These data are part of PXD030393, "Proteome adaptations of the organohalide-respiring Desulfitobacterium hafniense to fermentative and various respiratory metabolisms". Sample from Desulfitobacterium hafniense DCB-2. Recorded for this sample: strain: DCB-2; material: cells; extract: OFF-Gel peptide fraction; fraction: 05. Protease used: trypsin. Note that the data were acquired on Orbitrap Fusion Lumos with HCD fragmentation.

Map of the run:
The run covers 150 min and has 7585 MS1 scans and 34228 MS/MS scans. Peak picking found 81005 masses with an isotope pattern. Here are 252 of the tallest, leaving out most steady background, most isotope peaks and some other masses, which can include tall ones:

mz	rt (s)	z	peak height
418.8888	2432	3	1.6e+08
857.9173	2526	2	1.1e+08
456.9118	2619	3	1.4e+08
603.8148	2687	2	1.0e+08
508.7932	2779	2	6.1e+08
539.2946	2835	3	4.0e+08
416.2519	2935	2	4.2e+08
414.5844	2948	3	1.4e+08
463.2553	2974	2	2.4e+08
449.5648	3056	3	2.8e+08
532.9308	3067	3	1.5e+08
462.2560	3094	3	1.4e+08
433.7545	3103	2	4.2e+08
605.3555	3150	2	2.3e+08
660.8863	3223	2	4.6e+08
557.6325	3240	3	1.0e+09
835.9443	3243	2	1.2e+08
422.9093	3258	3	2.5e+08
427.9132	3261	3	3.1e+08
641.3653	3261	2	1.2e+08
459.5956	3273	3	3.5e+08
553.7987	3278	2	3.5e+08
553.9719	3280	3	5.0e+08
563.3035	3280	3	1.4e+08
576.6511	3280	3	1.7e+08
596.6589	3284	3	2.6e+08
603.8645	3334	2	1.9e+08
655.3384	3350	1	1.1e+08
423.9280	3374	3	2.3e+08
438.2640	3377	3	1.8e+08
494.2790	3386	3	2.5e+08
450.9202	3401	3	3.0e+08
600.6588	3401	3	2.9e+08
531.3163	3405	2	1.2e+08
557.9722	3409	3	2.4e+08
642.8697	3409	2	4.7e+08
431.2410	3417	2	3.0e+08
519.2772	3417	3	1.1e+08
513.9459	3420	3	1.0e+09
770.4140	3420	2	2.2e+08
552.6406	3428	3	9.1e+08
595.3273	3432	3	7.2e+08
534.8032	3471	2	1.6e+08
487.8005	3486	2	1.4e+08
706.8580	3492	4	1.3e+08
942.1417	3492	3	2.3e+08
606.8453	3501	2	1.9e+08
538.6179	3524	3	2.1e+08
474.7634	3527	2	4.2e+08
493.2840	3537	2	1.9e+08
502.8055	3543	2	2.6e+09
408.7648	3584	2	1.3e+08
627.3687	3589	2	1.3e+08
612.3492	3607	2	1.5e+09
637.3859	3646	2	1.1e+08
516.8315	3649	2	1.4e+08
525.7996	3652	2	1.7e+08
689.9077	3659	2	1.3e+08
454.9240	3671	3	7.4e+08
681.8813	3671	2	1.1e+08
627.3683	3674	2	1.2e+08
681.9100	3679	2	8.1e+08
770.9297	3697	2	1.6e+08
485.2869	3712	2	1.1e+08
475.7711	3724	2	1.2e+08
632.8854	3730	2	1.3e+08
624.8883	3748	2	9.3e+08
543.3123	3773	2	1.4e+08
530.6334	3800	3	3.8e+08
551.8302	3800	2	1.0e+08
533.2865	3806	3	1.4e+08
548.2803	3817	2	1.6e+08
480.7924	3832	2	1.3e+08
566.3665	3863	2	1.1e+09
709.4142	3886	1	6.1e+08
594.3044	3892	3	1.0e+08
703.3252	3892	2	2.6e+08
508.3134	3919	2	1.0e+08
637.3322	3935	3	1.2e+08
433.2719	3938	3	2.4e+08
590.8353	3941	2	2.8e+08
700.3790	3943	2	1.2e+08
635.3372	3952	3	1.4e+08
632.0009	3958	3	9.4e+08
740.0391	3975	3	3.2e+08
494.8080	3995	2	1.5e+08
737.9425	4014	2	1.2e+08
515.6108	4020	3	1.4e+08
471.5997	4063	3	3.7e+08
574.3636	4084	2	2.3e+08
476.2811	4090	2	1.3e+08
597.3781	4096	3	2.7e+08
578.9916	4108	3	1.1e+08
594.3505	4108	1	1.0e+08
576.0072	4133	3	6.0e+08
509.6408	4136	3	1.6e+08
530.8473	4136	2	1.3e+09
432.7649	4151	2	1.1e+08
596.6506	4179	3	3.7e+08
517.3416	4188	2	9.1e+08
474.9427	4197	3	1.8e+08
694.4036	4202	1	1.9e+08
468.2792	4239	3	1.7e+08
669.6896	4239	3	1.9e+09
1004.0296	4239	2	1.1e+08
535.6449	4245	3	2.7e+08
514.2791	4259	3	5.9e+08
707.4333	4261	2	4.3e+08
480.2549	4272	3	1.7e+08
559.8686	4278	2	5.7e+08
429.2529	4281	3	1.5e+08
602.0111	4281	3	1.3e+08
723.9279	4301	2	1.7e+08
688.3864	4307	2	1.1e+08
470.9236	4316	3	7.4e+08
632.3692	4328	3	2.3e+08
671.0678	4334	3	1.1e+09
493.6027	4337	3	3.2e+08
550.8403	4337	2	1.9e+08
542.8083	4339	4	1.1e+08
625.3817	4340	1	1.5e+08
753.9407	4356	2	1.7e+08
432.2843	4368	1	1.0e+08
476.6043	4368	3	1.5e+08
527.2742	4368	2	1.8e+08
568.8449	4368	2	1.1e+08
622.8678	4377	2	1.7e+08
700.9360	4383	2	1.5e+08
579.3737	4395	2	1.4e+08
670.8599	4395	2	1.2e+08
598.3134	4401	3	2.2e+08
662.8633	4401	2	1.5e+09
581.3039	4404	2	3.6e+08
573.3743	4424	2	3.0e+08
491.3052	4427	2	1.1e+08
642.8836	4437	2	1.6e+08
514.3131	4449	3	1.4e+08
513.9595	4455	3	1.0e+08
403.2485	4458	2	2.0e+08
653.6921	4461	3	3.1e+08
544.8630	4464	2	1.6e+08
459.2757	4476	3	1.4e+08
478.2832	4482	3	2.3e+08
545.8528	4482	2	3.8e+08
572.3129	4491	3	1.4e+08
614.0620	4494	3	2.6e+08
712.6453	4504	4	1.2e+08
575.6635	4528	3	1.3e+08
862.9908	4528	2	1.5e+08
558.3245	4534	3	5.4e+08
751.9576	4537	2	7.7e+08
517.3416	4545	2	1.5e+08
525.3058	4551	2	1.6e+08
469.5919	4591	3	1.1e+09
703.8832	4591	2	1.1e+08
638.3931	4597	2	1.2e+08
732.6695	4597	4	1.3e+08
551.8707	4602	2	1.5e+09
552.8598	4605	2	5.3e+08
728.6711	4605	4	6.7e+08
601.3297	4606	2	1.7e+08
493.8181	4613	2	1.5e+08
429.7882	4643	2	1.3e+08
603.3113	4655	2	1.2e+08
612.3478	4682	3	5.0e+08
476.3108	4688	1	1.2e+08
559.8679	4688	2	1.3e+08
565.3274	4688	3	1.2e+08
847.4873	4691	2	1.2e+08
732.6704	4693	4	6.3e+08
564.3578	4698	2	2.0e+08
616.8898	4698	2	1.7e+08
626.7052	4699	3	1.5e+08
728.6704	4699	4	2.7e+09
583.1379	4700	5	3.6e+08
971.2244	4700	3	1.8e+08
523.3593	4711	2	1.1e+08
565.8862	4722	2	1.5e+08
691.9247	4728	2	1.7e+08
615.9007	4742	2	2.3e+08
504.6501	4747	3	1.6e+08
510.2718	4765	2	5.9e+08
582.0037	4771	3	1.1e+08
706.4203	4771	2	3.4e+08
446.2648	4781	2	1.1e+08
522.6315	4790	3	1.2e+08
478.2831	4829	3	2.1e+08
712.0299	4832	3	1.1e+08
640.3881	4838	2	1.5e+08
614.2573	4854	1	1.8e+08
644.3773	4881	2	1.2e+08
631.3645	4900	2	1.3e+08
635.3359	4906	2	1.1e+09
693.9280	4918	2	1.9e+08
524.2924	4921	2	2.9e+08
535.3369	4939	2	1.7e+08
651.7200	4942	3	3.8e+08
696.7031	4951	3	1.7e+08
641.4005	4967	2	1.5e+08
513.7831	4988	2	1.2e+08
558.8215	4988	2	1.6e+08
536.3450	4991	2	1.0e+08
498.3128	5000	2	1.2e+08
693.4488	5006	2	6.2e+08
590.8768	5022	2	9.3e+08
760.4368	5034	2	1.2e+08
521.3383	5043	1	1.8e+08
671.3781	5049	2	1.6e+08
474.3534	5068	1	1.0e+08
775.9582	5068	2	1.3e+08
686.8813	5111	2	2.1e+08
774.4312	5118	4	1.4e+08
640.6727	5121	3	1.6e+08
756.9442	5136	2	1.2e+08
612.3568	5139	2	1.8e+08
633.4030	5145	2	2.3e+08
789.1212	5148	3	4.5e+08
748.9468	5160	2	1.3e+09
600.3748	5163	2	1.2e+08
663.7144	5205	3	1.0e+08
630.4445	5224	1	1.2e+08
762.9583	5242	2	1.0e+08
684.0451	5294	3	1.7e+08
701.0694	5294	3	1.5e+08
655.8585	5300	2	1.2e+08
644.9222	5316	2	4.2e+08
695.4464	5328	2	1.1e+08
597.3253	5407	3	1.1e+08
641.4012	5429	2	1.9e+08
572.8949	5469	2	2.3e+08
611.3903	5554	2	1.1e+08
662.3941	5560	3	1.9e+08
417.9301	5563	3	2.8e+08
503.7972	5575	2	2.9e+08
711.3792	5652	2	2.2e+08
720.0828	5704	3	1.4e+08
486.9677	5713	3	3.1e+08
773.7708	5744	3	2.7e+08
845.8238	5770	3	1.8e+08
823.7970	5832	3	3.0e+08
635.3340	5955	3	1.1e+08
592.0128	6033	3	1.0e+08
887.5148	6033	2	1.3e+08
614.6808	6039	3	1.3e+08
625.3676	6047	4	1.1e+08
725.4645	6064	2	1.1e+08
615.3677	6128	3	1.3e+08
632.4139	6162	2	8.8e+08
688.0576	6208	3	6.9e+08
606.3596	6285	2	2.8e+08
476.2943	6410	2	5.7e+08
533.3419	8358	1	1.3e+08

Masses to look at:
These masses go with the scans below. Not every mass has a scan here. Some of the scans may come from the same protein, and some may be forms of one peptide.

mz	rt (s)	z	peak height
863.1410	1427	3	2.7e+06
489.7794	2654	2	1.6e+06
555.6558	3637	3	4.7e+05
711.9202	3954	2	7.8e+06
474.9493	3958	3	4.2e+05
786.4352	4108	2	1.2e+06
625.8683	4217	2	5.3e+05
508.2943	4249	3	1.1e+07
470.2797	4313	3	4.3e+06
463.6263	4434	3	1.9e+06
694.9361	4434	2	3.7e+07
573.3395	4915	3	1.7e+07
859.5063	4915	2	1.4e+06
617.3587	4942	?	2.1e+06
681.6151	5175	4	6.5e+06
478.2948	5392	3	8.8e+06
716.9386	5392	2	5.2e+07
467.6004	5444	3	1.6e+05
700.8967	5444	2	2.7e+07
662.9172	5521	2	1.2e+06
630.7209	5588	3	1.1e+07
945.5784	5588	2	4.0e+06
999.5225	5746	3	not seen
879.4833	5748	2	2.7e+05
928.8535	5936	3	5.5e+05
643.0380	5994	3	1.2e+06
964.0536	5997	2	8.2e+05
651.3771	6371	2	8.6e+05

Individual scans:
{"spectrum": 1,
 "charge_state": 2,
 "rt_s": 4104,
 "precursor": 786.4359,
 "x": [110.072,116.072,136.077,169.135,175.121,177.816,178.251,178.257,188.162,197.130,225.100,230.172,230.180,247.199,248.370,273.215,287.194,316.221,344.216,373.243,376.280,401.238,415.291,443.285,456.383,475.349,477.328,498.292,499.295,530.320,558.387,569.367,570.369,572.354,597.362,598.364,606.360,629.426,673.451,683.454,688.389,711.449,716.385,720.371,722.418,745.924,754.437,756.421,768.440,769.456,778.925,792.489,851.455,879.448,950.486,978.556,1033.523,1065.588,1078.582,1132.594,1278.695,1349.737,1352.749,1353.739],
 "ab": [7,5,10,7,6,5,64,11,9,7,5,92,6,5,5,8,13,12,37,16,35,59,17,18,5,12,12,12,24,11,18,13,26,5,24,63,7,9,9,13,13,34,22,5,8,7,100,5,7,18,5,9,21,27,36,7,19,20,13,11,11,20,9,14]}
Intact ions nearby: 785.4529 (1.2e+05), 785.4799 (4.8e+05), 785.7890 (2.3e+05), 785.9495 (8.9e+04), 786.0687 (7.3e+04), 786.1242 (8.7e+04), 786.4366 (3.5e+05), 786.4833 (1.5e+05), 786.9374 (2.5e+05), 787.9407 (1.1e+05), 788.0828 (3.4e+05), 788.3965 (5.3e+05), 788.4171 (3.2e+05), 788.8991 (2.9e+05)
Proposed peptides: unidentified

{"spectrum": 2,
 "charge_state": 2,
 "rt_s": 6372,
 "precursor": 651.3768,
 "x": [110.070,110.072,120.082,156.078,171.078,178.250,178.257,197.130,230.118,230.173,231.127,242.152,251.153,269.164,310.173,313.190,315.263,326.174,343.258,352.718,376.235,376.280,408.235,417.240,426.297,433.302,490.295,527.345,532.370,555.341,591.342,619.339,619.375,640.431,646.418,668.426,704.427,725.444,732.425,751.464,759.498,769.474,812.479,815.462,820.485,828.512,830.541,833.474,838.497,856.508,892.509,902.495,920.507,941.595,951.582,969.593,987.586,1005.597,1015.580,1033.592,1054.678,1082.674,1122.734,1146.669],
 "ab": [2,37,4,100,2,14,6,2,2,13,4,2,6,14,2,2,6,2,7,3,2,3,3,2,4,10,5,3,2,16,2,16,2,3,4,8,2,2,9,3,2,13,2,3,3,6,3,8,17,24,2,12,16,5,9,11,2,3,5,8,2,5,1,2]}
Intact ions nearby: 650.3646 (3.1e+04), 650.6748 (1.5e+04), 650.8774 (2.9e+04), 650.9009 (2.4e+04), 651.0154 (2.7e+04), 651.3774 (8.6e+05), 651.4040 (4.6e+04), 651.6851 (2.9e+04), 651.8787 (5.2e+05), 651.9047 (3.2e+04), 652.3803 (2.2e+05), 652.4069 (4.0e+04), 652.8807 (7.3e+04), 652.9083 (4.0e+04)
Proposed peptides:
1. [TMT6plex]-LM[Oxidation]EITSLLH | secure, 99%
Protein: PRC-barrel domain-containing protein (Dhaf_3061, B8G023)
Assignments: 110.072 (imm H) | 156.078 (y1) | 230.173 (whole tag) | 251.153 (y2-H2O) | 269.164 (y2) | 315.263 (a1) | 343.258 (b1) | 426.297 (b2-CH4SO) | 490.295 (b2) | 555.341 (b3-CH4SO) | 591.342 (a3) | 619.339 (b3) | 619.375 (prec-CH4SO++) | 668.426 (b4-CH4SO) | 704.427 (a4) | 732.425 (b4) | 769.474 (b5-CH4SO) | 815.462 (b5-H2O) | 833.474 (b5) | 856.508 (b6-CH4SO) | 892.509 (a6) | 902.495 (b6-H2O) | 920.507 (b6) | 969.593 (b7-CH4SO) | 1005.597 (a7) | 1015.580 (b7-H2O) | 1033.592 (b7) | 1082.674 (b8-CH4SO) | 1146.669 (b8)

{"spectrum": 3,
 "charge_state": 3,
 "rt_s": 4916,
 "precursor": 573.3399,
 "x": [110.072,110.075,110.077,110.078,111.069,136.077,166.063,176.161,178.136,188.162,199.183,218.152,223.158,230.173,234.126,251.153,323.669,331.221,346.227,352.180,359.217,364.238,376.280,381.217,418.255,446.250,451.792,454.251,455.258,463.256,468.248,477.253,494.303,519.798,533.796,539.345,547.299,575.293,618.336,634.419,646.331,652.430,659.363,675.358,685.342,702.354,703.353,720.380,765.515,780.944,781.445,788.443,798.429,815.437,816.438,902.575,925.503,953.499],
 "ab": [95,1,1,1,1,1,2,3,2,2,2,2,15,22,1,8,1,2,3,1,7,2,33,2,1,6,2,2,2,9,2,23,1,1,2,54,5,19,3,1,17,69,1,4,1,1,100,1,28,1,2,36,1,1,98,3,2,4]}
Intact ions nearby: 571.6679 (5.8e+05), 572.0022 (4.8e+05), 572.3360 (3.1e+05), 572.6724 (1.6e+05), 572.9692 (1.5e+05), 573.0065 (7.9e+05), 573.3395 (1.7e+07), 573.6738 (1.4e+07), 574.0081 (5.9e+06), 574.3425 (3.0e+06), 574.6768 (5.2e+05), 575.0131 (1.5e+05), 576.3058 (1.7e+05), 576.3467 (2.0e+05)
Proposed peptides:
1. [TMT6plex]-ESEAGLHILYK[TMT6plex] | secure, 99%
Protein: 60 kDa chaperonin (Dhaf_0719, B8FVZ7)
Assignments: 110.072 (imm H) | 136.077 (imm Y) | 223.158 (internal LH-CO) | 230.173 (whole tag) | 251.153 (internal LH) | 331.221 (a1) | 359.217 (b1) | 364.238 (internal LHI) | 376.280 (y1) | 418.255 (a2) | 446.250 (b2) | 451.792 (y5++) | 468.248 (b7-H2O++) | 477.253 (b7++) | 533.796 (b8++) | 539.345 (y2) | 547.299 (a3) | 575.293 (b3) | 618.336 (a4) | 634.419 (y3-H2O) | 646.331 (b4) | 652.430 (y3) | 675.358 (a5) | 685.342 (b5-H2O) | 703.353 (b5) | 765.515 (y4) | 788.443 (a6) | 798.429 (b6-H2O) | 816.438 (b6) | 902.575 (y5) | 925.503 (a7) | 953.499 (b7)

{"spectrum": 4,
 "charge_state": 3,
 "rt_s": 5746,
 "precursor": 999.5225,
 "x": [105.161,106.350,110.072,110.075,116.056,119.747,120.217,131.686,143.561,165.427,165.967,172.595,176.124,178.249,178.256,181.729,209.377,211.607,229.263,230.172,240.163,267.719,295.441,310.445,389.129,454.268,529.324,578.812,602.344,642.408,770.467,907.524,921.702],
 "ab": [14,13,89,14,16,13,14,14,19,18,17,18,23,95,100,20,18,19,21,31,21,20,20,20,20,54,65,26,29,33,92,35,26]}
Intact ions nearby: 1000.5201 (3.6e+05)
Proposed peptides:
1. [TMT6plex]-EGLIQHINSPAAQIFNC[Carbamidomethyl]NTNEAIGR | uncertain, 60%
2. something else | uncertain, 40%
Protein: PAS modulated sigma54 specific transcriptional regulator, Fis family (Dhaf_1867, B8FQL8), if the peptide is right
Assignments: 110.072 (imm H) | 230.172 (whole tag) | 389.129 (internal NC[Carbamidomethyl]N) | 454.268 (b6++) | 529.324 (b3) | 602.344 (b9-H2O++) | 642.408 (b4) | 770.467 (b5) | 907.524 (b6)

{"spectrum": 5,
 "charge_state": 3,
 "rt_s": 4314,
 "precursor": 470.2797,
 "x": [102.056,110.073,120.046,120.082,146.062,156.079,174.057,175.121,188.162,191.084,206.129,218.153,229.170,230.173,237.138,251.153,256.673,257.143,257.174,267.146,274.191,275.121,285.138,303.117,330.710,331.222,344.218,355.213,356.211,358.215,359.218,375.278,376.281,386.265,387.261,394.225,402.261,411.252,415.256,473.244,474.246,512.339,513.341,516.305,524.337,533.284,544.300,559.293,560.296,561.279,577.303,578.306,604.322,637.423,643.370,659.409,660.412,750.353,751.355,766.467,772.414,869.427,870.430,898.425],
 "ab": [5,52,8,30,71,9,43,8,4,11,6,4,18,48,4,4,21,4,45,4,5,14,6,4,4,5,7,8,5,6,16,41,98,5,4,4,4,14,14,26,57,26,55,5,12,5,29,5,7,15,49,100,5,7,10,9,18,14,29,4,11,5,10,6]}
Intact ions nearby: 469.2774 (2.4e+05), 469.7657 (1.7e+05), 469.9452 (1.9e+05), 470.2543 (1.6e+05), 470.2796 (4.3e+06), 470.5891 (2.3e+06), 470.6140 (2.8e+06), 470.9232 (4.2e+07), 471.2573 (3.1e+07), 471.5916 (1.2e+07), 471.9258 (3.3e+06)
Proposed peptides:
1. [TMT6plex]-NAEVEIIHVR | secure, 99%
Protein: UspA domain protein (Dhaf_4616, B8FXL6)
Assignments: 102.056 (imm E) | 110.073 (imm H) | 175.121 (y1) | 206.129 (y3++) | 230.173 (whole tag) | 274.191 (y2) | 344.218 (b1) | 387.261 (a2) | 394.225 (y3-NH3) | 411.252 (y3) | 415.256 (b2) | 516.305 (a3) | 524.337 (y4) | 544.300 (b3) | 637.423 (y5) | 643.370 (b4) | 766.467 (y6) | 772.414 (b5)

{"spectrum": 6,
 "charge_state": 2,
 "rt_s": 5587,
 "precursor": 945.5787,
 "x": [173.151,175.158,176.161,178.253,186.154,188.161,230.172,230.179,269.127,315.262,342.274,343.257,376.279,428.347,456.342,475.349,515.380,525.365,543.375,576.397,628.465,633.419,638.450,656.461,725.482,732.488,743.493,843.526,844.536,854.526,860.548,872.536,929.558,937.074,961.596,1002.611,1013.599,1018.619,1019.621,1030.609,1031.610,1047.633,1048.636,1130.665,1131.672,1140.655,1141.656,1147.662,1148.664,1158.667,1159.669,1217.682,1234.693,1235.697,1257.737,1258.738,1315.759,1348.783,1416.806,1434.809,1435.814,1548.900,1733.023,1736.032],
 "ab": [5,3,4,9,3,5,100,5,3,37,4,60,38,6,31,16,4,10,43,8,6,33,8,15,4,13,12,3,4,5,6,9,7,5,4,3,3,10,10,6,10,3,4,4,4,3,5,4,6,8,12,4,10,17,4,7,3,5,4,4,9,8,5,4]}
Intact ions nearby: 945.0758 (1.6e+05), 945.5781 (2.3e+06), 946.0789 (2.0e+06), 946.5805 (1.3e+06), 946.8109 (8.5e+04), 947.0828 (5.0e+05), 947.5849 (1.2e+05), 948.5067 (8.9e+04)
Proposed peptides:
1. [TMT6plex]-IISISEGTQVGTVK[TMT6plex] | secure, 99%
Protein: PRC-barrel domain-containing protein (Dhaf_3061, B8G023)
Assignments: 230.172 (whole tag) | 315.262 (a1) | 343.257 (b1) | 376.279 (y1) | 428.347 (a2) | 456.342 (b2) | 475.349 (y2) | 515.380 (a3) | 525.365 (b3-H2O) | 543.375 (b3) | 576.397 (y3) | 628.465 (a4) | 633.419 (y4) | 638.450 (b4-H2O) | 656.461 (b4) | 725.482 (b5-H2O) | 732.488 (y5) | 743.493 (b5) | 843.526 (y6-NH3) | 844.536 (a6) | 854.526 (b6-H2O) | 860.548 (y6) | 872.536 (b6) | 929.558 (b7) | 961.596 (y7) | 1002.611 (a8) | 1018.619 (y8) | 1019.621 (y8 isotope) | 1030.609 (b8) | 1130.665 (a9) | 1131.672 (a9 isotope) | 1140.655 (b9-H2O) | 1147.662 (y9) | 1158.667 (b9) | 1234.693 (y10) | 1257.737 (b10) | 1416.806 (y12-H2O) | 1434.809 (y12)

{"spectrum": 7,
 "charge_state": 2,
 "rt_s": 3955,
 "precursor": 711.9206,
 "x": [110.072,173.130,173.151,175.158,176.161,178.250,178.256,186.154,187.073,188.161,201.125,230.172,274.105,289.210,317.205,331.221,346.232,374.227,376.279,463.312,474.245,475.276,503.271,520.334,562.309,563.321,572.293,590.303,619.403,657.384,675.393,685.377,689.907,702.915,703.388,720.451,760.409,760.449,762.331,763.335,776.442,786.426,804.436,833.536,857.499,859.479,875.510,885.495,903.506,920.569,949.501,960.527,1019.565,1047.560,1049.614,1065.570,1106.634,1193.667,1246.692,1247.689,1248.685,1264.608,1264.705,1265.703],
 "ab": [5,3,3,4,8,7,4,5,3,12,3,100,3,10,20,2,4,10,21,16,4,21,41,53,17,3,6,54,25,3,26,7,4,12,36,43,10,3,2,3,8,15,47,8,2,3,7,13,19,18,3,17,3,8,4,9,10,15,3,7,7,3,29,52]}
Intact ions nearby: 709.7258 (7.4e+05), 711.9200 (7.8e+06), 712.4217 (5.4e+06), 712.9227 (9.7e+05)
Proposed peptides:
1. [TMT6plex]-SGESITVGSK[TMT6plex] | secure, 99%
Protein: Substrate-binding region of ABC-type glycine betaine transport system (Dhaf_2802, B8FXA7)
Assignments: 173.130 (internal SI-CO) | 187.073 (internal GE) | 201.125 (internal SI) | 230.172 (whole tag) | 274.105 (internal GES) | 289.210 (a1) | 317.205 (b1) | 346.232 (a2) | 374.227 (b2) | 376.279 (y1) | 463.312 (y2) | 475.276 (a3) | 503.271 (b3) | 520.334 (y3) | 562.309 (a4) | 572.293 (b4-H2O) | 590.303 (b4) | 619.403 (y4) | 675.393 (a5) | 685.377 (b5-H2O) | 702.915 (prec-H2O++) | 703.388 (b5) | 720.451 (y5) | 776.442 (a6) | 786.426 (b6-H2O) | 804.436 (b6) | 833.536 (y6) | 875.510 (a7) | 885.495 (b7-H2O) | 903.506 (b7) | 920.569 (y7) | 960.527 (b8) | 1019.565 (a9) | 1047.560 (b9) | 1049.614 (y8) | 1106.634 (y9)

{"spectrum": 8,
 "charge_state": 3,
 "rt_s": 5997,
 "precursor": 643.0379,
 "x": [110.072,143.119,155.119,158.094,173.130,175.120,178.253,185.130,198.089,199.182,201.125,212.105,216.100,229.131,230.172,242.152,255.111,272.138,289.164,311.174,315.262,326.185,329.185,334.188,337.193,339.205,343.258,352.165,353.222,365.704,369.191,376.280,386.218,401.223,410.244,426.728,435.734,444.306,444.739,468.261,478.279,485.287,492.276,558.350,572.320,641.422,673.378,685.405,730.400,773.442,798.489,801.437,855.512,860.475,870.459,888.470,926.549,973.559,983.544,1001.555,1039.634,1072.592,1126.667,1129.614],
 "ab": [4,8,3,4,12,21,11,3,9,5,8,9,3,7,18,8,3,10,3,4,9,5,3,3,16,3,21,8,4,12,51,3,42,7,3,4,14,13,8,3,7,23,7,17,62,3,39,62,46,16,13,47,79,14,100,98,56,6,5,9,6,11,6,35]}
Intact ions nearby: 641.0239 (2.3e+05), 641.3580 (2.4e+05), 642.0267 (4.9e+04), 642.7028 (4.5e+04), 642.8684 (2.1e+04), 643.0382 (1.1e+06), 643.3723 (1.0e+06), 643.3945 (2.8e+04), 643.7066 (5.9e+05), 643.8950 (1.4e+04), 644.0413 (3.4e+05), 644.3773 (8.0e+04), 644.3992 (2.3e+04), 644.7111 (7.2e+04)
Proposed peptides:
1. [TMT6plex]-ITNDGASIAGIISVPNR | secure, 99%
Protein: 60 kDa chaperonin (Dhaf_0719, B8FVZ7)
Assignments: 158.094 (y1-NH3) | 173.130 (internal SI-CO) | 175.120 (y1) | 185.130 (internal IA) | 198.089 (internal TN-H2O) | 201.125 (internal SI) | 212.105 (internal PN) | 216.100 (internal TN) | 230.172 (whole tag) | 242.152 (internal IAG) | 272.138 (y2-NH3) | 289.164 (y2) | 311.174 (internal VPN) | 315.262 (a1) | 329.185 (internal GASI) | 343.258 (b1) | 369.191 (y3-NH3) | 386.218 (y3) | 444.306 (b2) | 468.261 (y4-NH3) | 485.287 (y4) | 558.350 (b3) | 572.320 (y5) | 673.378 (b4) | 685.405 (y6) | 730.400 (b5) | 773.442 (a6) | 798.489 (y7) | 801.437 (b6) | 855.512 (y8) | 860.475 (a7) | 870.459 (b7-H2O) | 888.470 (b7) | 926.549 (y9) | 973.559 (a8) | 983.544 (b8-H2O) | 1001.555 (b8) | 1039.634 (y10) | 1072.592 (b9) | 1126.667 (y11) | 1129.614 (b10)

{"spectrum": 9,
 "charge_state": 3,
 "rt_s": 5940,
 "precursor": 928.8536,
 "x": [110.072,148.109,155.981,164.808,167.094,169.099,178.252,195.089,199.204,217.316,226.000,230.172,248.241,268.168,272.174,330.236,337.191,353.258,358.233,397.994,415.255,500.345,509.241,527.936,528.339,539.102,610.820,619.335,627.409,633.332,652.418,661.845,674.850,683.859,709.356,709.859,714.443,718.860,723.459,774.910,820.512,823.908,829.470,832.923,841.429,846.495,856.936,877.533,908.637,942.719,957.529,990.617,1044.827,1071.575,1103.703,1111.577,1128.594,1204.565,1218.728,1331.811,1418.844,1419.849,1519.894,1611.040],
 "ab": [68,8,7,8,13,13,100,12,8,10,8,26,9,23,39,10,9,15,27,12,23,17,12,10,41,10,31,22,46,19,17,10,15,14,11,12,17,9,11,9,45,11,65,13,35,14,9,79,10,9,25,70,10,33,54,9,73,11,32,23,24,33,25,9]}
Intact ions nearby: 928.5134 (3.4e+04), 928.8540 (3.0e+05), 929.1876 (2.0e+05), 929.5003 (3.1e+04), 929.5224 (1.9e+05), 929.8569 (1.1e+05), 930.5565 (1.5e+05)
Proposed peptides:
1. [TMT6plex]-QGIVSDQNGHTSLDILGPAPAVIPR | secure, 99%
Protein: Replication restart protein PriA (priA, B8FS82)
Assignments: 110.072 (imm H) | 167.094 (internal GH-CO) | 169.099 (internal PA) | 195.089 (internal GH) | 230.172 (whole tag) | 268.168 (internal LGP) | 272.174 (y2) | 330.236 (a1) | 337.191 (internal PAPA) | 358.233 (b1) | 415.255 (b2) | 500.345 (a3) | 528.339 (b3) | 627.409 (b4) | 633.332 (b10++) | 652.418 (y6) | 674.850 (b11-H2O++) | 683.859 (b11++) | 714.443 (b5) | 718.860 (b12-NH3++) | 723.459 (y7) | 774.910 (b13-H2O++) | 820.512 (y8) | 829.470 (b6) | 832.923 (b14-NH3++) | 841.429 (b14++) | 877.533 (y9) | 957.529 (b7) | 990.617 (y10) | 1071.575 (b8) | 1103.703 (y11) | 1111.577 (b9-NH3) | 1128.594 (b9) | 1218.728 (y12) | 1331.811 (y13) | 1418.844 (y14) | 1419.849 (y14 isotope) | 1519.894 (y15)

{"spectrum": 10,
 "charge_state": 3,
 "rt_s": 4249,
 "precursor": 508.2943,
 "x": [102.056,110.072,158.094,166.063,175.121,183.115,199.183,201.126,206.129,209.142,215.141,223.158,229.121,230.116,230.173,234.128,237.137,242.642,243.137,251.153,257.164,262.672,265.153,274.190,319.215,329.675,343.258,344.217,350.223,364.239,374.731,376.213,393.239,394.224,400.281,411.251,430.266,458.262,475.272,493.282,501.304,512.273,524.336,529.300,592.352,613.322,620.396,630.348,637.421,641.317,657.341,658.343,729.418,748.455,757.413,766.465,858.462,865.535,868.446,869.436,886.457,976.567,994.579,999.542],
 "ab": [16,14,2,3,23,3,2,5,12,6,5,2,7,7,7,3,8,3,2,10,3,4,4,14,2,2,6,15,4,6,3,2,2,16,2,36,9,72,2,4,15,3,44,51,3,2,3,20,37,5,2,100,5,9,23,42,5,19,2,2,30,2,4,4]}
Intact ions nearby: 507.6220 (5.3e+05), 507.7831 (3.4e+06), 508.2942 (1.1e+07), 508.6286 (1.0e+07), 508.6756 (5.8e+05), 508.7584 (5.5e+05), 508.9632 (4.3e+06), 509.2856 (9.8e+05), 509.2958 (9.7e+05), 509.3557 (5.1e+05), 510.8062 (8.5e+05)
Relative to scan 5, this peptide measures about 114.04 Da heavier. Shared peaks include scan 5's b1, y1, y2, y3, y3++, y4, y5 and y6. Shifted by that mass: that scan's b2 to 529.300 (b3 here), b3 to 658.343 (b4 here), b4 to 757.413 (b5 here), b5 to 886.457 (b6 here).
Proposed peptides:
1. [TMT6plex]-NNAEVEIIHVR | secure, 99%
Protein: UspA domain protein (Dhaf_4616, B8FXL6)
Assignments: 102.056 (imm E) | 110.072 (imm H) | 158.094 (y1-NH3) | 175.121 (y1) | 201.126 (internal EV-CO) | 206.129 (y3++) | 209.142 (internal HV-CO) | 215.141 (internal EI-CO) | 223.158 (internal IH-CO) | 229.121 (internal EV) | 230.173 (whole tag) | 237.137 (internal HV) | 243.137 (internal EI) | 251.153 (internal IH) | 257.164 (y2-NH3) | 262.672 (y4++) | 274.190 (y2) | 319.215 (y5++) | 344.217 (b1) | 350.223 (internal IHV) | 364.239 (internal IIH) | 374.731 (y6-H2O++) | 393.239 (y3-H2O) | 394.224 (y3-NH3) | 411.251 (y3) | 430.266 (a2) | 458.262 (b2) | 493.282 (internal EIIH) | 501.304 (a3) | 512.273 (b3-NH3) | 524.336 (y4) | 529.300 (b3) | 620.396 (y5-NH3) | 630.348 (a4) | 637.421 (y5) | 641.317 (b4-NH3) | 658.343 (b4) | 729.418 (a5) | 748.455 (y6-H2O) | 757.413 (b5) | 766.465 (y6) | 858.462 (a6) | 865.535 (y7) | 868.446 (b6-H2O) | 869.436 (b6-NH3) | 886.457 (b6) | 976.567 (y8-H2O) | 994.579 (y8) | 999.542 (b7)

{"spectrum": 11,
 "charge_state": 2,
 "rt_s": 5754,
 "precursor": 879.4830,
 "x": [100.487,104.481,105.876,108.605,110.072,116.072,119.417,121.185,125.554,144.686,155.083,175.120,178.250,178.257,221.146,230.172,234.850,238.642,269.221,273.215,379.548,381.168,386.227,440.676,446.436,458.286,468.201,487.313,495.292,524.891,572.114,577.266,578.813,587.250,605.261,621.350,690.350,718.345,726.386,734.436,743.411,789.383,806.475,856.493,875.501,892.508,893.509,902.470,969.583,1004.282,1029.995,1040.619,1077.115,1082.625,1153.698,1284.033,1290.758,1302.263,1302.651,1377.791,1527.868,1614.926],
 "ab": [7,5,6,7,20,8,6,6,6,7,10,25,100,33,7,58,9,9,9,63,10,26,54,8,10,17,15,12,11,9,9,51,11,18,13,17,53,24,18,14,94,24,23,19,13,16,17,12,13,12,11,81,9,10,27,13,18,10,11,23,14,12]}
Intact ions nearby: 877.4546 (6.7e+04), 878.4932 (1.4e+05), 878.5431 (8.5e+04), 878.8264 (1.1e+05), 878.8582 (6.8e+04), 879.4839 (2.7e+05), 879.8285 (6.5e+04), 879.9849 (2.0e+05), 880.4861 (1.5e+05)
Proposed peptides:
1. [TMT6plex]-C[Trioxidation]SHIALLPGLTAER | probable, 90%
Protein: Peptidase C45 acyl-coenzyme A:6-aminopenicillanic acid acyl-transferase (Dhaf_3984, B8FSY1)
Assignments: 110.072 (imm H) | 155.083 (internal PG) | 175.120 (y1) | 230.172 (whole tag) | 381.168 (b1) | 468.201 (b2) | 577.266 (a3) | 587.250 (b3-H2O) | 605.261 (b3) | 690.350 (a4) | 718.345 (b4) | 726.386 (y7-NH3) | 743.411 (y7) | 789.383 (b5) | 856.493 (y8) | 902.470 (b6) | 969.583 (y9) | 1040.619 (y10) | 1153.698 (y11) | 1290.758 (y12) | 1377.791 (y13)

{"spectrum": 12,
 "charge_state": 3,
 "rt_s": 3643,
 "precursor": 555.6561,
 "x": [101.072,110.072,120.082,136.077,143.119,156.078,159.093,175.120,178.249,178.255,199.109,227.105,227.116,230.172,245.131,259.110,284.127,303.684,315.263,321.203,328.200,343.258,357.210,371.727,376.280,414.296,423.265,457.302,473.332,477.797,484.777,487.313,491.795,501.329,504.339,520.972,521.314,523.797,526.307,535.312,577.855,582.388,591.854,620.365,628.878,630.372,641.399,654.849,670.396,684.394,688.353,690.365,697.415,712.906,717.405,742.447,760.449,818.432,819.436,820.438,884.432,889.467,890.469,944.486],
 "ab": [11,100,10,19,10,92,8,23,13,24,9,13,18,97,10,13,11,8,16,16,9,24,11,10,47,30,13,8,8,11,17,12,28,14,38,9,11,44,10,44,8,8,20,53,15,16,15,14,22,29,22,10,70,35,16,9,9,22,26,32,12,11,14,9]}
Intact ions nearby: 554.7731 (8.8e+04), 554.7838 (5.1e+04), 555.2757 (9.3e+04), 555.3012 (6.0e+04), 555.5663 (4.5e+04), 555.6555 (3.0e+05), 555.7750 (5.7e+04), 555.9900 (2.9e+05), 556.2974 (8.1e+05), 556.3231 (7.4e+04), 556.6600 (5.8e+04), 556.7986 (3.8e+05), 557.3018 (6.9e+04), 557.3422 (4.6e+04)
Proposed peptides:
1. [TMT6plex]-LAPADPETHQK[TMT6plex] | secure, 99%
Protein: DUF3102 domain-containing protein (Dhaf_3324, B8G2J2)
Assignments: 101.072 (imm Q) | 110.072 (imm H) | 230.172 (whole tag) | 284.127 (internal PAD) | 315.263 (a1) | 321.203 (y3++) | 343.258 (b1) | 371.727 (y4++) | 376.280 (y1) | 414.296 (b2) | 484.777 (y6++) | 487.313 (y2-NH3) | 504.339 (y2) | 582.388 (b4) | 641.399 (y3) | 697.415 (b5) | 742.447 (y4)

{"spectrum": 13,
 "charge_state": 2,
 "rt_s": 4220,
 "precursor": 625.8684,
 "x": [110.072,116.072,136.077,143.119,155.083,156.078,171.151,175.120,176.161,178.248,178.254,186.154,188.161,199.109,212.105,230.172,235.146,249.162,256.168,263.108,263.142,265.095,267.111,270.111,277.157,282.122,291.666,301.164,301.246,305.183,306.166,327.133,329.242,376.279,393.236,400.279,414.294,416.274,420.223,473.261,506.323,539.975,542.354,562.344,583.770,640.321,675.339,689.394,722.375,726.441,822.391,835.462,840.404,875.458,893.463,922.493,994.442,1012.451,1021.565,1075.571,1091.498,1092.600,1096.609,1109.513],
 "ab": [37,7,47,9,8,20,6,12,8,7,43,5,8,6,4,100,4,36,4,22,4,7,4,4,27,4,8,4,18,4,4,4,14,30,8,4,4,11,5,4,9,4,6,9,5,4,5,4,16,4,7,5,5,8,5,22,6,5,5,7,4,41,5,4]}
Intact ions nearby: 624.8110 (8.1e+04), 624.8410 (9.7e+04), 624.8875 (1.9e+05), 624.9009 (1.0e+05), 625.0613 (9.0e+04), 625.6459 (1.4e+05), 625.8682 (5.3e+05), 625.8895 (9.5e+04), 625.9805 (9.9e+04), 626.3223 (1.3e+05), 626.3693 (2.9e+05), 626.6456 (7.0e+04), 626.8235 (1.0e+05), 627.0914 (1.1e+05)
Proposed peptides:
1. [TMT6plex]-VSLC[Carbamidomethyl]GEK[TMT6plex] | favoured, 65%
2. something else | outside chance, 35%
Protein: 60 kDa chaperonin (Dhaf_0719, B8FVZ7), if the peptide is right
Assignments: 230.172 (whole tag) | 301.246 (a1) | 329.242 (b1) | 376.279 (y1) | 416.274 (b2) | 562.344 (y3) | 689.394 (b4) | 722.375 (y4) | 835.462 (y5) | 875.458 (b6) | 922.493 (y6)

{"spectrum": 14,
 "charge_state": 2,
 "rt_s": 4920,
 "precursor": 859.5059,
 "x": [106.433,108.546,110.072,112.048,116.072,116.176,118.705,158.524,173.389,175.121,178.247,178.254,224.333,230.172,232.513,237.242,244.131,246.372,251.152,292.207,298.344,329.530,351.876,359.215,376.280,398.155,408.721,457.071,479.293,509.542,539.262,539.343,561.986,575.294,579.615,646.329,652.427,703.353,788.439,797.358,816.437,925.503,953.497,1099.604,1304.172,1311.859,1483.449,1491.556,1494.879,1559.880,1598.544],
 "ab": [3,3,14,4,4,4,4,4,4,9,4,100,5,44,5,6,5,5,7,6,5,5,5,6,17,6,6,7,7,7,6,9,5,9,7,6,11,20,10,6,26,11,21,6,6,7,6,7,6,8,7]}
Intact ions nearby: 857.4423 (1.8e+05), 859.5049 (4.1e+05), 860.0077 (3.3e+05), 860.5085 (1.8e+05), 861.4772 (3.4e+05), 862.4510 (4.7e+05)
Same neutral mass as scan 3, at another charge and at about the same time. Recurring here: that scan's b3, b4, b5, b6, b7, y1, y2 and y3.
Proposed peptides:
1. [TMT6plex]-ESEAGLHILYK[TMT6plex] | secure, 99%
Protein: 60 kDa chaperonin (Dhaf_0719, B8FVZ7)
Assignments: 110.072 (imm H) | 230.172 (whole tag) | 359.215 (b1) | 376.280 (y1) | 539.343 (y2) | 575.294 (b3) | 646.329 (b4) | 652.427 (y3) | 703.353 (b5) | 788.439 (a6) | 816.437 (b6) | 925.503 (a7) | 953.497 (b7)

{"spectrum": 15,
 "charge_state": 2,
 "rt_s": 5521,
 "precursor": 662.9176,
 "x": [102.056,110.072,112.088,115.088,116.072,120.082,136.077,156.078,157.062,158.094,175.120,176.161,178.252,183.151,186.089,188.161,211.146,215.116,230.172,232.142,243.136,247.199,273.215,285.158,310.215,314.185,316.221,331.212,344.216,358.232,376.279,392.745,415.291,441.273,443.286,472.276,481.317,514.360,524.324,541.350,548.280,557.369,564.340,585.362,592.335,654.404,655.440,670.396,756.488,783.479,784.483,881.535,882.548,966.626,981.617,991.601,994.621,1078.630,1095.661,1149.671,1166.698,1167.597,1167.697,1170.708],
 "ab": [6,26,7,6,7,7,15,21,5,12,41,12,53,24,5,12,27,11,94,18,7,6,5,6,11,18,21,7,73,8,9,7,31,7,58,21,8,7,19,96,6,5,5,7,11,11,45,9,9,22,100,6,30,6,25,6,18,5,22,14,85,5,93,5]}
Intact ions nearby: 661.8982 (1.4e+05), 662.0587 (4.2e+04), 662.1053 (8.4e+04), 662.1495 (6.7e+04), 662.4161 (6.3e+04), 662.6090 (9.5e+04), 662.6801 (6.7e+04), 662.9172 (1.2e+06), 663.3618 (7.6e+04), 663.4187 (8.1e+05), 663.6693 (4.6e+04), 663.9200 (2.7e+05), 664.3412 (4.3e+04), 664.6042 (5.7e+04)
Proposed peptides:
1. [TMT6plex]-NVVLEPLVGR | secure, 99%
Protein: 60 kDa chaperonin (Dhaf_0719, B8FVZ7)
Assignments: 102.056 (imm E) | 112.088 (imm R-NH3) | 158.094 (y1-NH3) | 175.120 (y1) | 183.151 (internal PL-CO) | 211.146 (internal PL) | 215.116 (y2-NH3) | 230.172 (whole tag) | 232.142 (y2) | 243.136 (internal LE) | 310.215 (internal PLV) | 314.185 (y3-NH3) | 316.221 (a1) | 331.212 (y3) | 344.216 (b1) | 415.291 (a2) | 441.273 (internal VVLE) | 443.286 (b2) | 514.360 (a3) | 524.324 (y5-NH3) | 541.350 (y5) | 654.404 (prec-NH3++) | 655.440 (b4) | 670.396 (y6) | 756.488 (a5) | 783.479 (y7) | 784.483 (b5) | 881.535 (b6) | 882.548 (y8) | 966.626 (a7) | 981.617 (y9) | 994.621 (b7)

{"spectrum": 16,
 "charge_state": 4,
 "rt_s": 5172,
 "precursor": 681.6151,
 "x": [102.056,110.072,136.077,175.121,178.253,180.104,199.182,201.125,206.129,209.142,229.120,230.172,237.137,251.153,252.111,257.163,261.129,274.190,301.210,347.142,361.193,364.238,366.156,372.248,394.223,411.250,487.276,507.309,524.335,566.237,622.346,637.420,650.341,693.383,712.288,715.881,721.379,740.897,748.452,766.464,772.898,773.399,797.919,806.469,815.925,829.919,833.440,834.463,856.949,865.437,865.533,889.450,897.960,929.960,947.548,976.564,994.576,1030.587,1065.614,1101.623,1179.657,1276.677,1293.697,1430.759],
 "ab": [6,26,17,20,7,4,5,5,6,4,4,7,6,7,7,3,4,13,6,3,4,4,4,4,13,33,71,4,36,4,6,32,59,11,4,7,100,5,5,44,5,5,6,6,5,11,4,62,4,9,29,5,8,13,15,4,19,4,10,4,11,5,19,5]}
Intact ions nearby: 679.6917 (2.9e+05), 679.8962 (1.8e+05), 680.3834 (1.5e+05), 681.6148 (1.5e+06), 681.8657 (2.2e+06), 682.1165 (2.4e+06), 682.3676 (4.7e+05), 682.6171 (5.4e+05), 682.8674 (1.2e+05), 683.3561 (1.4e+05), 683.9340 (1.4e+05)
Relative to scan 10, this peptide measures about 1200.57 Da heavier. Recurring here: scan 10's y2, y3, y3++, y4, y5, y6, y7 and y8.
Proposed peptides:
1. [TMT6plex]-AADYALIM[Oxidation]AQHNNAEVEIIHVR | secure, 99%
Protein: UspA domain protein (Dhaf_4616, B8FXL6)
Assignments: 102.056 (imm E) | 110.072 (imm H) | 136.077 (imm Y) | 175.121 (y1) | 201.125 (internal EV-CO) | 206.129 (y3++) | 209.142 (internal HV-CO) | 229.120 (internal EV) | 230.172 (whole tag) | 237.137 (internal HV) | 251.153 (internal IH) | 252.111 (internal HN) | 257.163 (y2-NH3) | 261.129 (internal IM[Oxidation]) | 274.190 (y2) | 301.210 (b1) | 347.142 (internal M[Oxidation]AQ) | 364.238 (internal IIH) | 366.156 (internal HNN) | 372.248 (b2) | 394.223 (y3-NH3) | 411.250 (y3) | 487.276 (b3) | 507.309 (y4-NH3) | 524.335 (y4) | 622.346 (a4) | 637.420 (y5) | 650.341 (b4) | 693.383 (a5) | 715.881 (b11++) | 721.379 (b5) | 748.452 (y6-H2O) | 766.464 (y6) | 772.898 (b12++) | 773.399 (b12++ isotope) | 806.469 (a6) | 829.919 (b13++) | 834.463 (b6) | 865.437 (b14++) | 865.533 (y7) | 929.960 (b15++) | 947.548 (b7) | 976.564 (y8-H2O) | 994.576 (y8) | 1030.587 (b8-CH4SO) | 1065.614 (y9) | 1101.623 (b9-CH4SO) | 1179.657 (y10) | 1276.677 (y11-NH3) | 1430.759 (y12)

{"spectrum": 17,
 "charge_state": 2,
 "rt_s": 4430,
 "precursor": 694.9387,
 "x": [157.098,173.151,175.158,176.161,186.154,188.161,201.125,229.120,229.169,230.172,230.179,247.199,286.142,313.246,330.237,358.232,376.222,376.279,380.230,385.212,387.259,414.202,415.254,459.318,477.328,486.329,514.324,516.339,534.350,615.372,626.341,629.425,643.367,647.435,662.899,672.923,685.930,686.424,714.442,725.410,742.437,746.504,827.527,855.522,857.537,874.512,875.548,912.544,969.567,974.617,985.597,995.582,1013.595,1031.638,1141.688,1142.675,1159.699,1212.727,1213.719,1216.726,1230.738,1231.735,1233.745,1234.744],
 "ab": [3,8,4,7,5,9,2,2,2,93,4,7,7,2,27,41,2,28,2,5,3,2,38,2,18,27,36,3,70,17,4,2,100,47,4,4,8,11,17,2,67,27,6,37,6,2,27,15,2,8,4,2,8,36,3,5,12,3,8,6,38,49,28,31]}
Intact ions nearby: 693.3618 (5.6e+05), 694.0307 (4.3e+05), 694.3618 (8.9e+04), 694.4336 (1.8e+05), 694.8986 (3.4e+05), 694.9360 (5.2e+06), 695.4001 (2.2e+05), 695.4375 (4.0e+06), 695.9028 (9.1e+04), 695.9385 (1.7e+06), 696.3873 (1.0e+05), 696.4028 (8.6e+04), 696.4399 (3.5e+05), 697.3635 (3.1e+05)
Proposed peptides:
1. [TMT6plex]-QGVEVIGTK[TMT6plex] | secure, 99%
Protein: PRC-barrel domain-containing protein (Dhaf_3061, B8G023)
Assignments: 157.098 (internal GV) | 201.125 (internal VE-CO) | 229.120 (internal VE) | 230.172 (whole tag) | 286.142 (internal GVE) | 330.237 (a1) | 358.232 (b1) | 376.279 (y1) | 385.212 (internal GVEV) | 387.259 (a2) | 415.254 (b2) | 459.318 (y2-H2O) | 477.328 (y2) | 486.329 (a3) | 514.324 (b3) | 516.339 (y3-H2O) | 534.350 (y3) | 615.372 (a4) | 626.341 (b4-NH3) | 629.425 (y4-H2O) | 643.367 (b4) | 647.435 (y4) | 685.930 (prec-H2O++) | 686.424 (prec-NH3++) | 714.442 (a5) | 725.410 (b5-NH3) | 742.437 (b5) | 746.504 (y5) | 827.527 (a6) | 855.522 (b6) | 857.537 (y6-H2O) | 875.548 (y6) | 912.544 (b7) | 974.617 (y7) | 985.597 (a8) | 995.582 (b8-H2O) | 1013.595 (b8) | 1031.638 (y8)

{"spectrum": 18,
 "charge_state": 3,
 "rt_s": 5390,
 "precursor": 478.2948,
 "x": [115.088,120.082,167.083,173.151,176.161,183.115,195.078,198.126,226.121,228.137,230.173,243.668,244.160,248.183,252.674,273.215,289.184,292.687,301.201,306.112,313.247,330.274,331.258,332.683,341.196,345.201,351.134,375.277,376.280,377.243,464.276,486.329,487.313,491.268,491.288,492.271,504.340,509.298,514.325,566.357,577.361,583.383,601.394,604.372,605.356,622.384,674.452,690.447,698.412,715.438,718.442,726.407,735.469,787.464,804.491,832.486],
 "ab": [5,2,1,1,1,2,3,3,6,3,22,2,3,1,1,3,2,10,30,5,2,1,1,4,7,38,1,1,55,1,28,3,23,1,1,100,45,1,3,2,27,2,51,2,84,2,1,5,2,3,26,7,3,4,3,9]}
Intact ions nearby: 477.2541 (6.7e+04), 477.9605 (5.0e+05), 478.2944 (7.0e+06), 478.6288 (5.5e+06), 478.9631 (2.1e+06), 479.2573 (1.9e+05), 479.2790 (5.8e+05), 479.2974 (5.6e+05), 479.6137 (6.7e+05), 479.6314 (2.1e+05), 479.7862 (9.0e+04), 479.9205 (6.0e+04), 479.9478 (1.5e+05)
Proposed peptides:
1. [TMT6plex]-DFILNPQK[TMT6plex] | secure, 99%
Protein: PRC-barrel domain-containing protein (Dhaf_3061, B8G023)
Assignments: 120.082 (imm F) | 198.126 (internal PQ-CO) | 226.121 (internal PQ) | 228.137 (internal LN) | 230.173 (whole tag) | 244.160 (y2-NH3++) | 252.674 (y2++) | 292.687 (y3-NH3++) | 301.201 (y3++) | 345.201 (b1) | 376.280 (y1) | 464.276 (a2) | 486.329 (y2-H2O) | 487.313 (y2-NH3) | 492.271 (b2) | 504.340 (y2) | 577.361 (a3) | 583.383 (y3-H2O) | 601.394 (y3) | 605.356 (b3) | 690.447 (a4) | 698.412 (y4-NH3) | 715.438 (y4) | 718.442 (b4) | 804.491 (a5) | 832.486 (b5)

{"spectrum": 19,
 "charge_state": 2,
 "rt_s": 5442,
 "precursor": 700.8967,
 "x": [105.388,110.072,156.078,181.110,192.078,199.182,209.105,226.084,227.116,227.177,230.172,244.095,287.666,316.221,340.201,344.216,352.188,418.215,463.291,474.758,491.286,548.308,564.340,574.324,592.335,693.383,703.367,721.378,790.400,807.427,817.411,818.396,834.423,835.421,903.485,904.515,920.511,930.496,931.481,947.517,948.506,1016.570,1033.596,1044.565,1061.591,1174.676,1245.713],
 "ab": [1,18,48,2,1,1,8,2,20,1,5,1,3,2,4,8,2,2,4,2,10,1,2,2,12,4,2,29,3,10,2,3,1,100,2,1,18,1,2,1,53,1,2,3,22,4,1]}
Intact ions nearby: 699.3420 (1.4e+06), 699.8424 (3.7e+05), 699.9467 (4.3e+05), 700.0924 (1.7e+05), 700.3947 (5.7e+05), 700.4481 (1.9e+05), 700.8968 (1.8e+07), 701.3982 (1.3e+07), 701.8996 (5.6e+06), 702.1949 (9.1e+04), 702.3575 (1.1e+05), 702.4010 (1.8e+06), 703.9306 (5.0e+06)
Proposed peptides:
1. [TMT6plex]-NFTENIIIAH | secure, 99%
Protein: Substrate-binding region of ABC-type glycine betaine transport system (Dhaf_2802, B8FXA7)
Assignments: 110.072 (imm H) | 156.078 (y1) | 199.182 (internal II-CO) | 209.105 (y2-H2O) | 226.084 (internal EN-H2O) | 227.116 (y2) | 227.177 (internal II) | 230.172 (whole tag) | 244.095 (internal EN) | 316.221 (a1) | 340.201 (y3) | 344.216 (b1) | 463.291 (a2) | 491.286 (b2) | 564.340 (a3) | 574.324 (b3-H2O) | 592.335 (b3) | 693.383 (a4) | 703.367 (b4-H2O) | 721.378 (b4) | 807.427 (a5) | 817.411 (b5-H2O) | 818.396 (b5-NH3) | 835.421 (b5) | 920.511 (a6) | 930.496 (b6-H2O) | 931.481 (b6-NH3) | 948.506 (b6) | 1033.596 (a7) | 1044.565 (b7-NH3) | 1061.591 (b7) | 1174.676 (b8) | 1245.713 (b9)

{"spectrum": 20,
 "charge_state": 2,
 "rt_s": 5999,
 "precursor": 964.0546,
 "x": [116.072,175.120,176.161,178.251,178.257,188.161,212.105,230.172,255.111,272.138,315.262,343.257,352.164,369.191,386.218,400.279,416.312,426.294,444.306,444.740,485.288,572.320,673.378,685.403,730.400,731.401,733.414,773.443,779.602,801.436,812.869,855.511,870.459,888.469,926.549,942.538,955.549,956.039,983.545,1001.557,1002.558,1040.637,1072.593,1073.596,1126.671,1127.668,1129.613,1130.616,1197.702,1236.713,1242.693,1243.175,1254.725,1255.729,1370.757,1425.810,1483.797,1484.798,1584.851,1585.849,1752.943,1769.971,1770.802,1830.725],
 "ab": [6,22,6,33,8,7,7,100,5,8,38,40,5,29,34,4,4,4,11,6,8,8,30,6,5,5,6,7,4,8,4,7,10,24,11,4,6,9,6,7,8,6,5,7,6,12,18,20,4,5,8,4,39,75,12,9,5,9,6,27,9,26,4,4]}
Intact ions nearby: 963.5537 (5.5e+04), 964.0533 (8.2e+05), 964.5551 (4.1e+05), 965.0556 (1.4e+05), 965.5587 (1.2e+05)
Same neutral mass as scan 8, at another charge and at about the same time. The peaks in common include that scan's y1, y3, y4, y5, y6, y8, y9 and y11.
Proposed peptides:
1. [TMT6plex]-ITNDGASIAGIISVPNR | secure, 99%
Protein: 60 kDa chaperonin (Dhaf_0719, B8FVZ7)
Assignments: 175.120 (y1) | 212.105 (internal PN) | 230.172 (whole tag) | 272.138 (y2-NH3) | 315.262 (a1) | 343.257 (b1) | 369.191 (y3-NH3) | 386.218 (y3) | 416.312 (a2) | 426.294 (b2-H2O) | 444.306 (b2) | 485.288 (y4) | 572.320 (y5) | 673.378 (b4) | 685.403 (y6) | 730.400 (b5) | 773.443 (a6) | 801.436 (b6) | 855.511 (y8) | 870.459 (b7-H2O) | 888.469 (b7) | 926.549 (y9) | 983.545 (b8-H2O) | 1001.557 (b8) | 1002.558 (b8 isotope) | 1072.593 (b9) | 1073.596 (b9 isotope) | 1126.671 (y11) | 1129.613 (b10) | 1130.616 (b10 isotope) | 1197.702 (y12) | 1236.713 (y13-H2O) | 1242.693 (b11) | 1254.725 (y13) | 1483.797 (y15) | 1584.851 (y16)

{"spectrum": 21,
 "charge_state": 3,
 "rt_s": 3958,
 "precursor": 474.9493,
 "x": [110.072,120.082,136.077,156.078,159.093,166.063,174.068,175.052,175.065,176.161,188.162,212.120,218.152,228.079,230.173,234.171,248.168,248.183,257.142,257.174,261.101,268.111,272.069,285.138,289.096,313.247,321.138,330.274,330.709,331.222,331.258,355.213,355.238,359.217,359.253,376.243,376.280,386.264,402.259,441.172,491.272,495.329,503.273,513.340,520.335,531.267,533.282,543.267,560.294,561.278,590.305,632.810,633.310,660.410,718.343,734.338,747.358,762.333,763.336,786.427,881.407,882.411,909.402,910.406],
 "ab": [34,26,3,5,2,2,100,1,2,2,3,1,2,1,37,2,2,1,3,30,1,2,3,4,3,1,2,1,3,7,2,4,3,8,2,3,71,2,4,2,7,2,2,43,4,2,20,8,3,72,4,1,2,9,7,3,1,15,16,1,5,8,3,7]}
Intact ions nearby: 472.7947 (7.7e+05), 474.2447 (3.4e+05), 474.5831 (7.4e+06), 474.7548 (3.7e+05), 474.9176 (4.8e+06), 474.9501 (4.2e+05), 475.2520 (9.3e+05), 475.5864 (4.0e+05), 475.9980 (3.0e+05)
The same neutral mass as scan 7, in a different charge state and at about the same time. Shared peaks include that scan's b3, b4, y1 and y3.
Proposed peptides:
1. [TMT6plex]-SGESITVGSK[TMT6plex] | probable, 90%
Protein: Substrate-binding region of ABC-type glycine betaine transport system (Dhaf_2802, B8FXA7)
Assignments: 359.253 (y1-NH3) | 376.280 (y1) | 503.273 (b3) | 520.335 (y3) | 590.305 (b4) | 786.427 (b6-H2O)

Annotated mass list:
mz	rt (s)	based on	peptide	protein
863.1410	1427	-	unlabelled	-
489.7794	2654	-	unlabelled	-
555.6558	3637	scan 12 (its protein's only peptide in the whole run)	[TMT6plex]-LAPADPETHQK[TMT6plex]	DUF3102 domain-containing protein (B8G2J2) (rests on one peptide)
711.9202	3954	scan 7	[TMT6plex]-SGESITVGSK[TMT6plex]	Substrate-binding region of ABC-type glycine betaine transport system (B8FXA7)
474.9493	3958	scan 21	[TMT6plex]-SGESITVGSK[TMT6plex]	Substrate-binding region of ABC-type glycine betaine transport system (B8FXA7)
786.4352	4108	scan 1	unlabelled	-
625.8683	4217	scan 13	[TMT6plex]-VSLC[Carbamidomethyl]GEK[TMT6plex] (uncertain)	60 kDa chaperonin (B8FVZ7), if the peptide is right
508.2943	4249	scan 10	[TMT6plex]-NNAEVEIIHVR	UspA domain protein (B8FXL6)
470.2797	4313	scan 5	[TMT6plex]-NAEVEIIHVR	UspA domain protein (B8FXL6)
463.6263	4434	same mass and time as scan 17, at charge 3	[TMT6plex]-QGVEVIGTK[TMT6plex]	PRC-barrel domain-containing protein (B8G023)
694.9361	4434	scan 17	[TMT6plex]-QGVEVIGTK[TMT6plex]	PRC-barrel domain-containing protein (B8G023)
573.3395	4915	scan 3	[TMT6plex]-ESEAGLHILYK[TMT6plex]	60 kDa chaperonin (B8FVZ7)
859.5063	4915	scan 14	[TMT6plex]-ESEAGLHILYK[TMT6plex]	60 kDa chaperonin (B8FVZ7)
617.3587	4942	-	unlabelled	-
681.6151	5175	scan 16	[TMT6plex]-AADYALIM[Oxidation]AQHNNAEVEIIHVR	UspA domain protein (B8FXL6)
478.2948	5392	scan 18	[TMT6plex]-DFILNPQK[TMT6plex]	PRC-barrel domain-containing protein (B8G023)
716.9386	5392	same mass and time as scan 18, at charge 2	[TMT6plex]-DFILNPQK[TMT6plex]	PRC-barrel domain-containing protein (B8G023)
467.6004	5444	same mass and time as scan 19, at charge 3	[TMT6plex]-NFTENIIIAH	Substrate-binding region of ABC-type glycine betaine transport system (B8FXA7)
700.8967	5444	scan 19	[TMT6plex]-NFTENIIIAH	Substrate-binding region of ABC-type glycine betaine transport system (B8FXA7)
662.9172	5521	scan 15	[TMT6plex]-NVVLEPLVGR	60 kDa chaperonin (B8FVZ7)
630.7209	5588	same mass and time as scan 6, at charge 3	[TMT6plex]-IISISEGTQVGTVK[TMT6plex]	PRC-barrel domain-containing protein (B8G023)
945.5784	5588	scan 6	[TMT6plex]-IISISEGTQVGTVK[TMT6plex]	PRC-barrel domain-containing protein (B8G023)
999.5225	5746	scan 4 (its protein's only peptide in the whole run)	[TMT6plex]-EGLIQHINSPAAQIFNC[Carbamidomethyl]NTNEAIGR (uncertain)	PAS modulated sigma54 specific transcriptional regulator, Fis family (B8FQL8), if the peptide is right (rests on one peptide)
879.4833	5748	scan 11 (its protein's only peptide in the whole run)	[TMT6plex]-C[Trioxidation]SHIALLPGLTAER	Peptidase C45 acyl-coenzyme A:6-aminopenicillanic acid acyl-transferase (B8FSY1) (rests on one peptide)
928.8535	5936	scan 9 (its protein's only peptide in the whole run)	[TMT6plex]-QGIVSDQNGHTSLDILGPAPAVIPR	priA (rests on one peptide)
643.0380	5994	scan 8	[TMT6plex]-ITNDGASIAGIISVPNR	60 kDa chaperonin (B8FVZ7)
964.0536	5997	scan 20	[TMT6plex]-ITNDGASIAGIISVPNR	60 kDa chaperonin (B8FVZ7)
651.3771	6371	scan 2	[TMT6plex]-LM[Oxidation]EITSLLH	PRC-barrel domain-containing protein (B8G023)

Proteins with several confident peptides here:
- Scans 2, 6, 17 and 18: 4 peptides of PRC-barrel domain-containing protein (Dhaf_3061, B8G023). These scans cover residues 12-33, 89-97 and 258-266 of its 268 residues.
- Scans 3, 8, 14, 15 and 20: 3 peptides of 60 kDa chaperonin (Dhaf_0719, B8FVZ7). These scans cover residues 36-45, 48-64 and 433-443 of its 523 residues. Scan 13 may belong here too.
- Scans 5, 10 and 16: 3 peptides of UspA domain protein (Dhaf_4616, B8FXL6). These scans cover residues 18-39 of its 141 residues.
- Scans 7, 19 and 21: 2 peptides of Substrate-binding region of ABC-type glycine betaine transport system (Dhaf_2802, B8FXA7). These scans cover residues 47-66 of its 317 residues.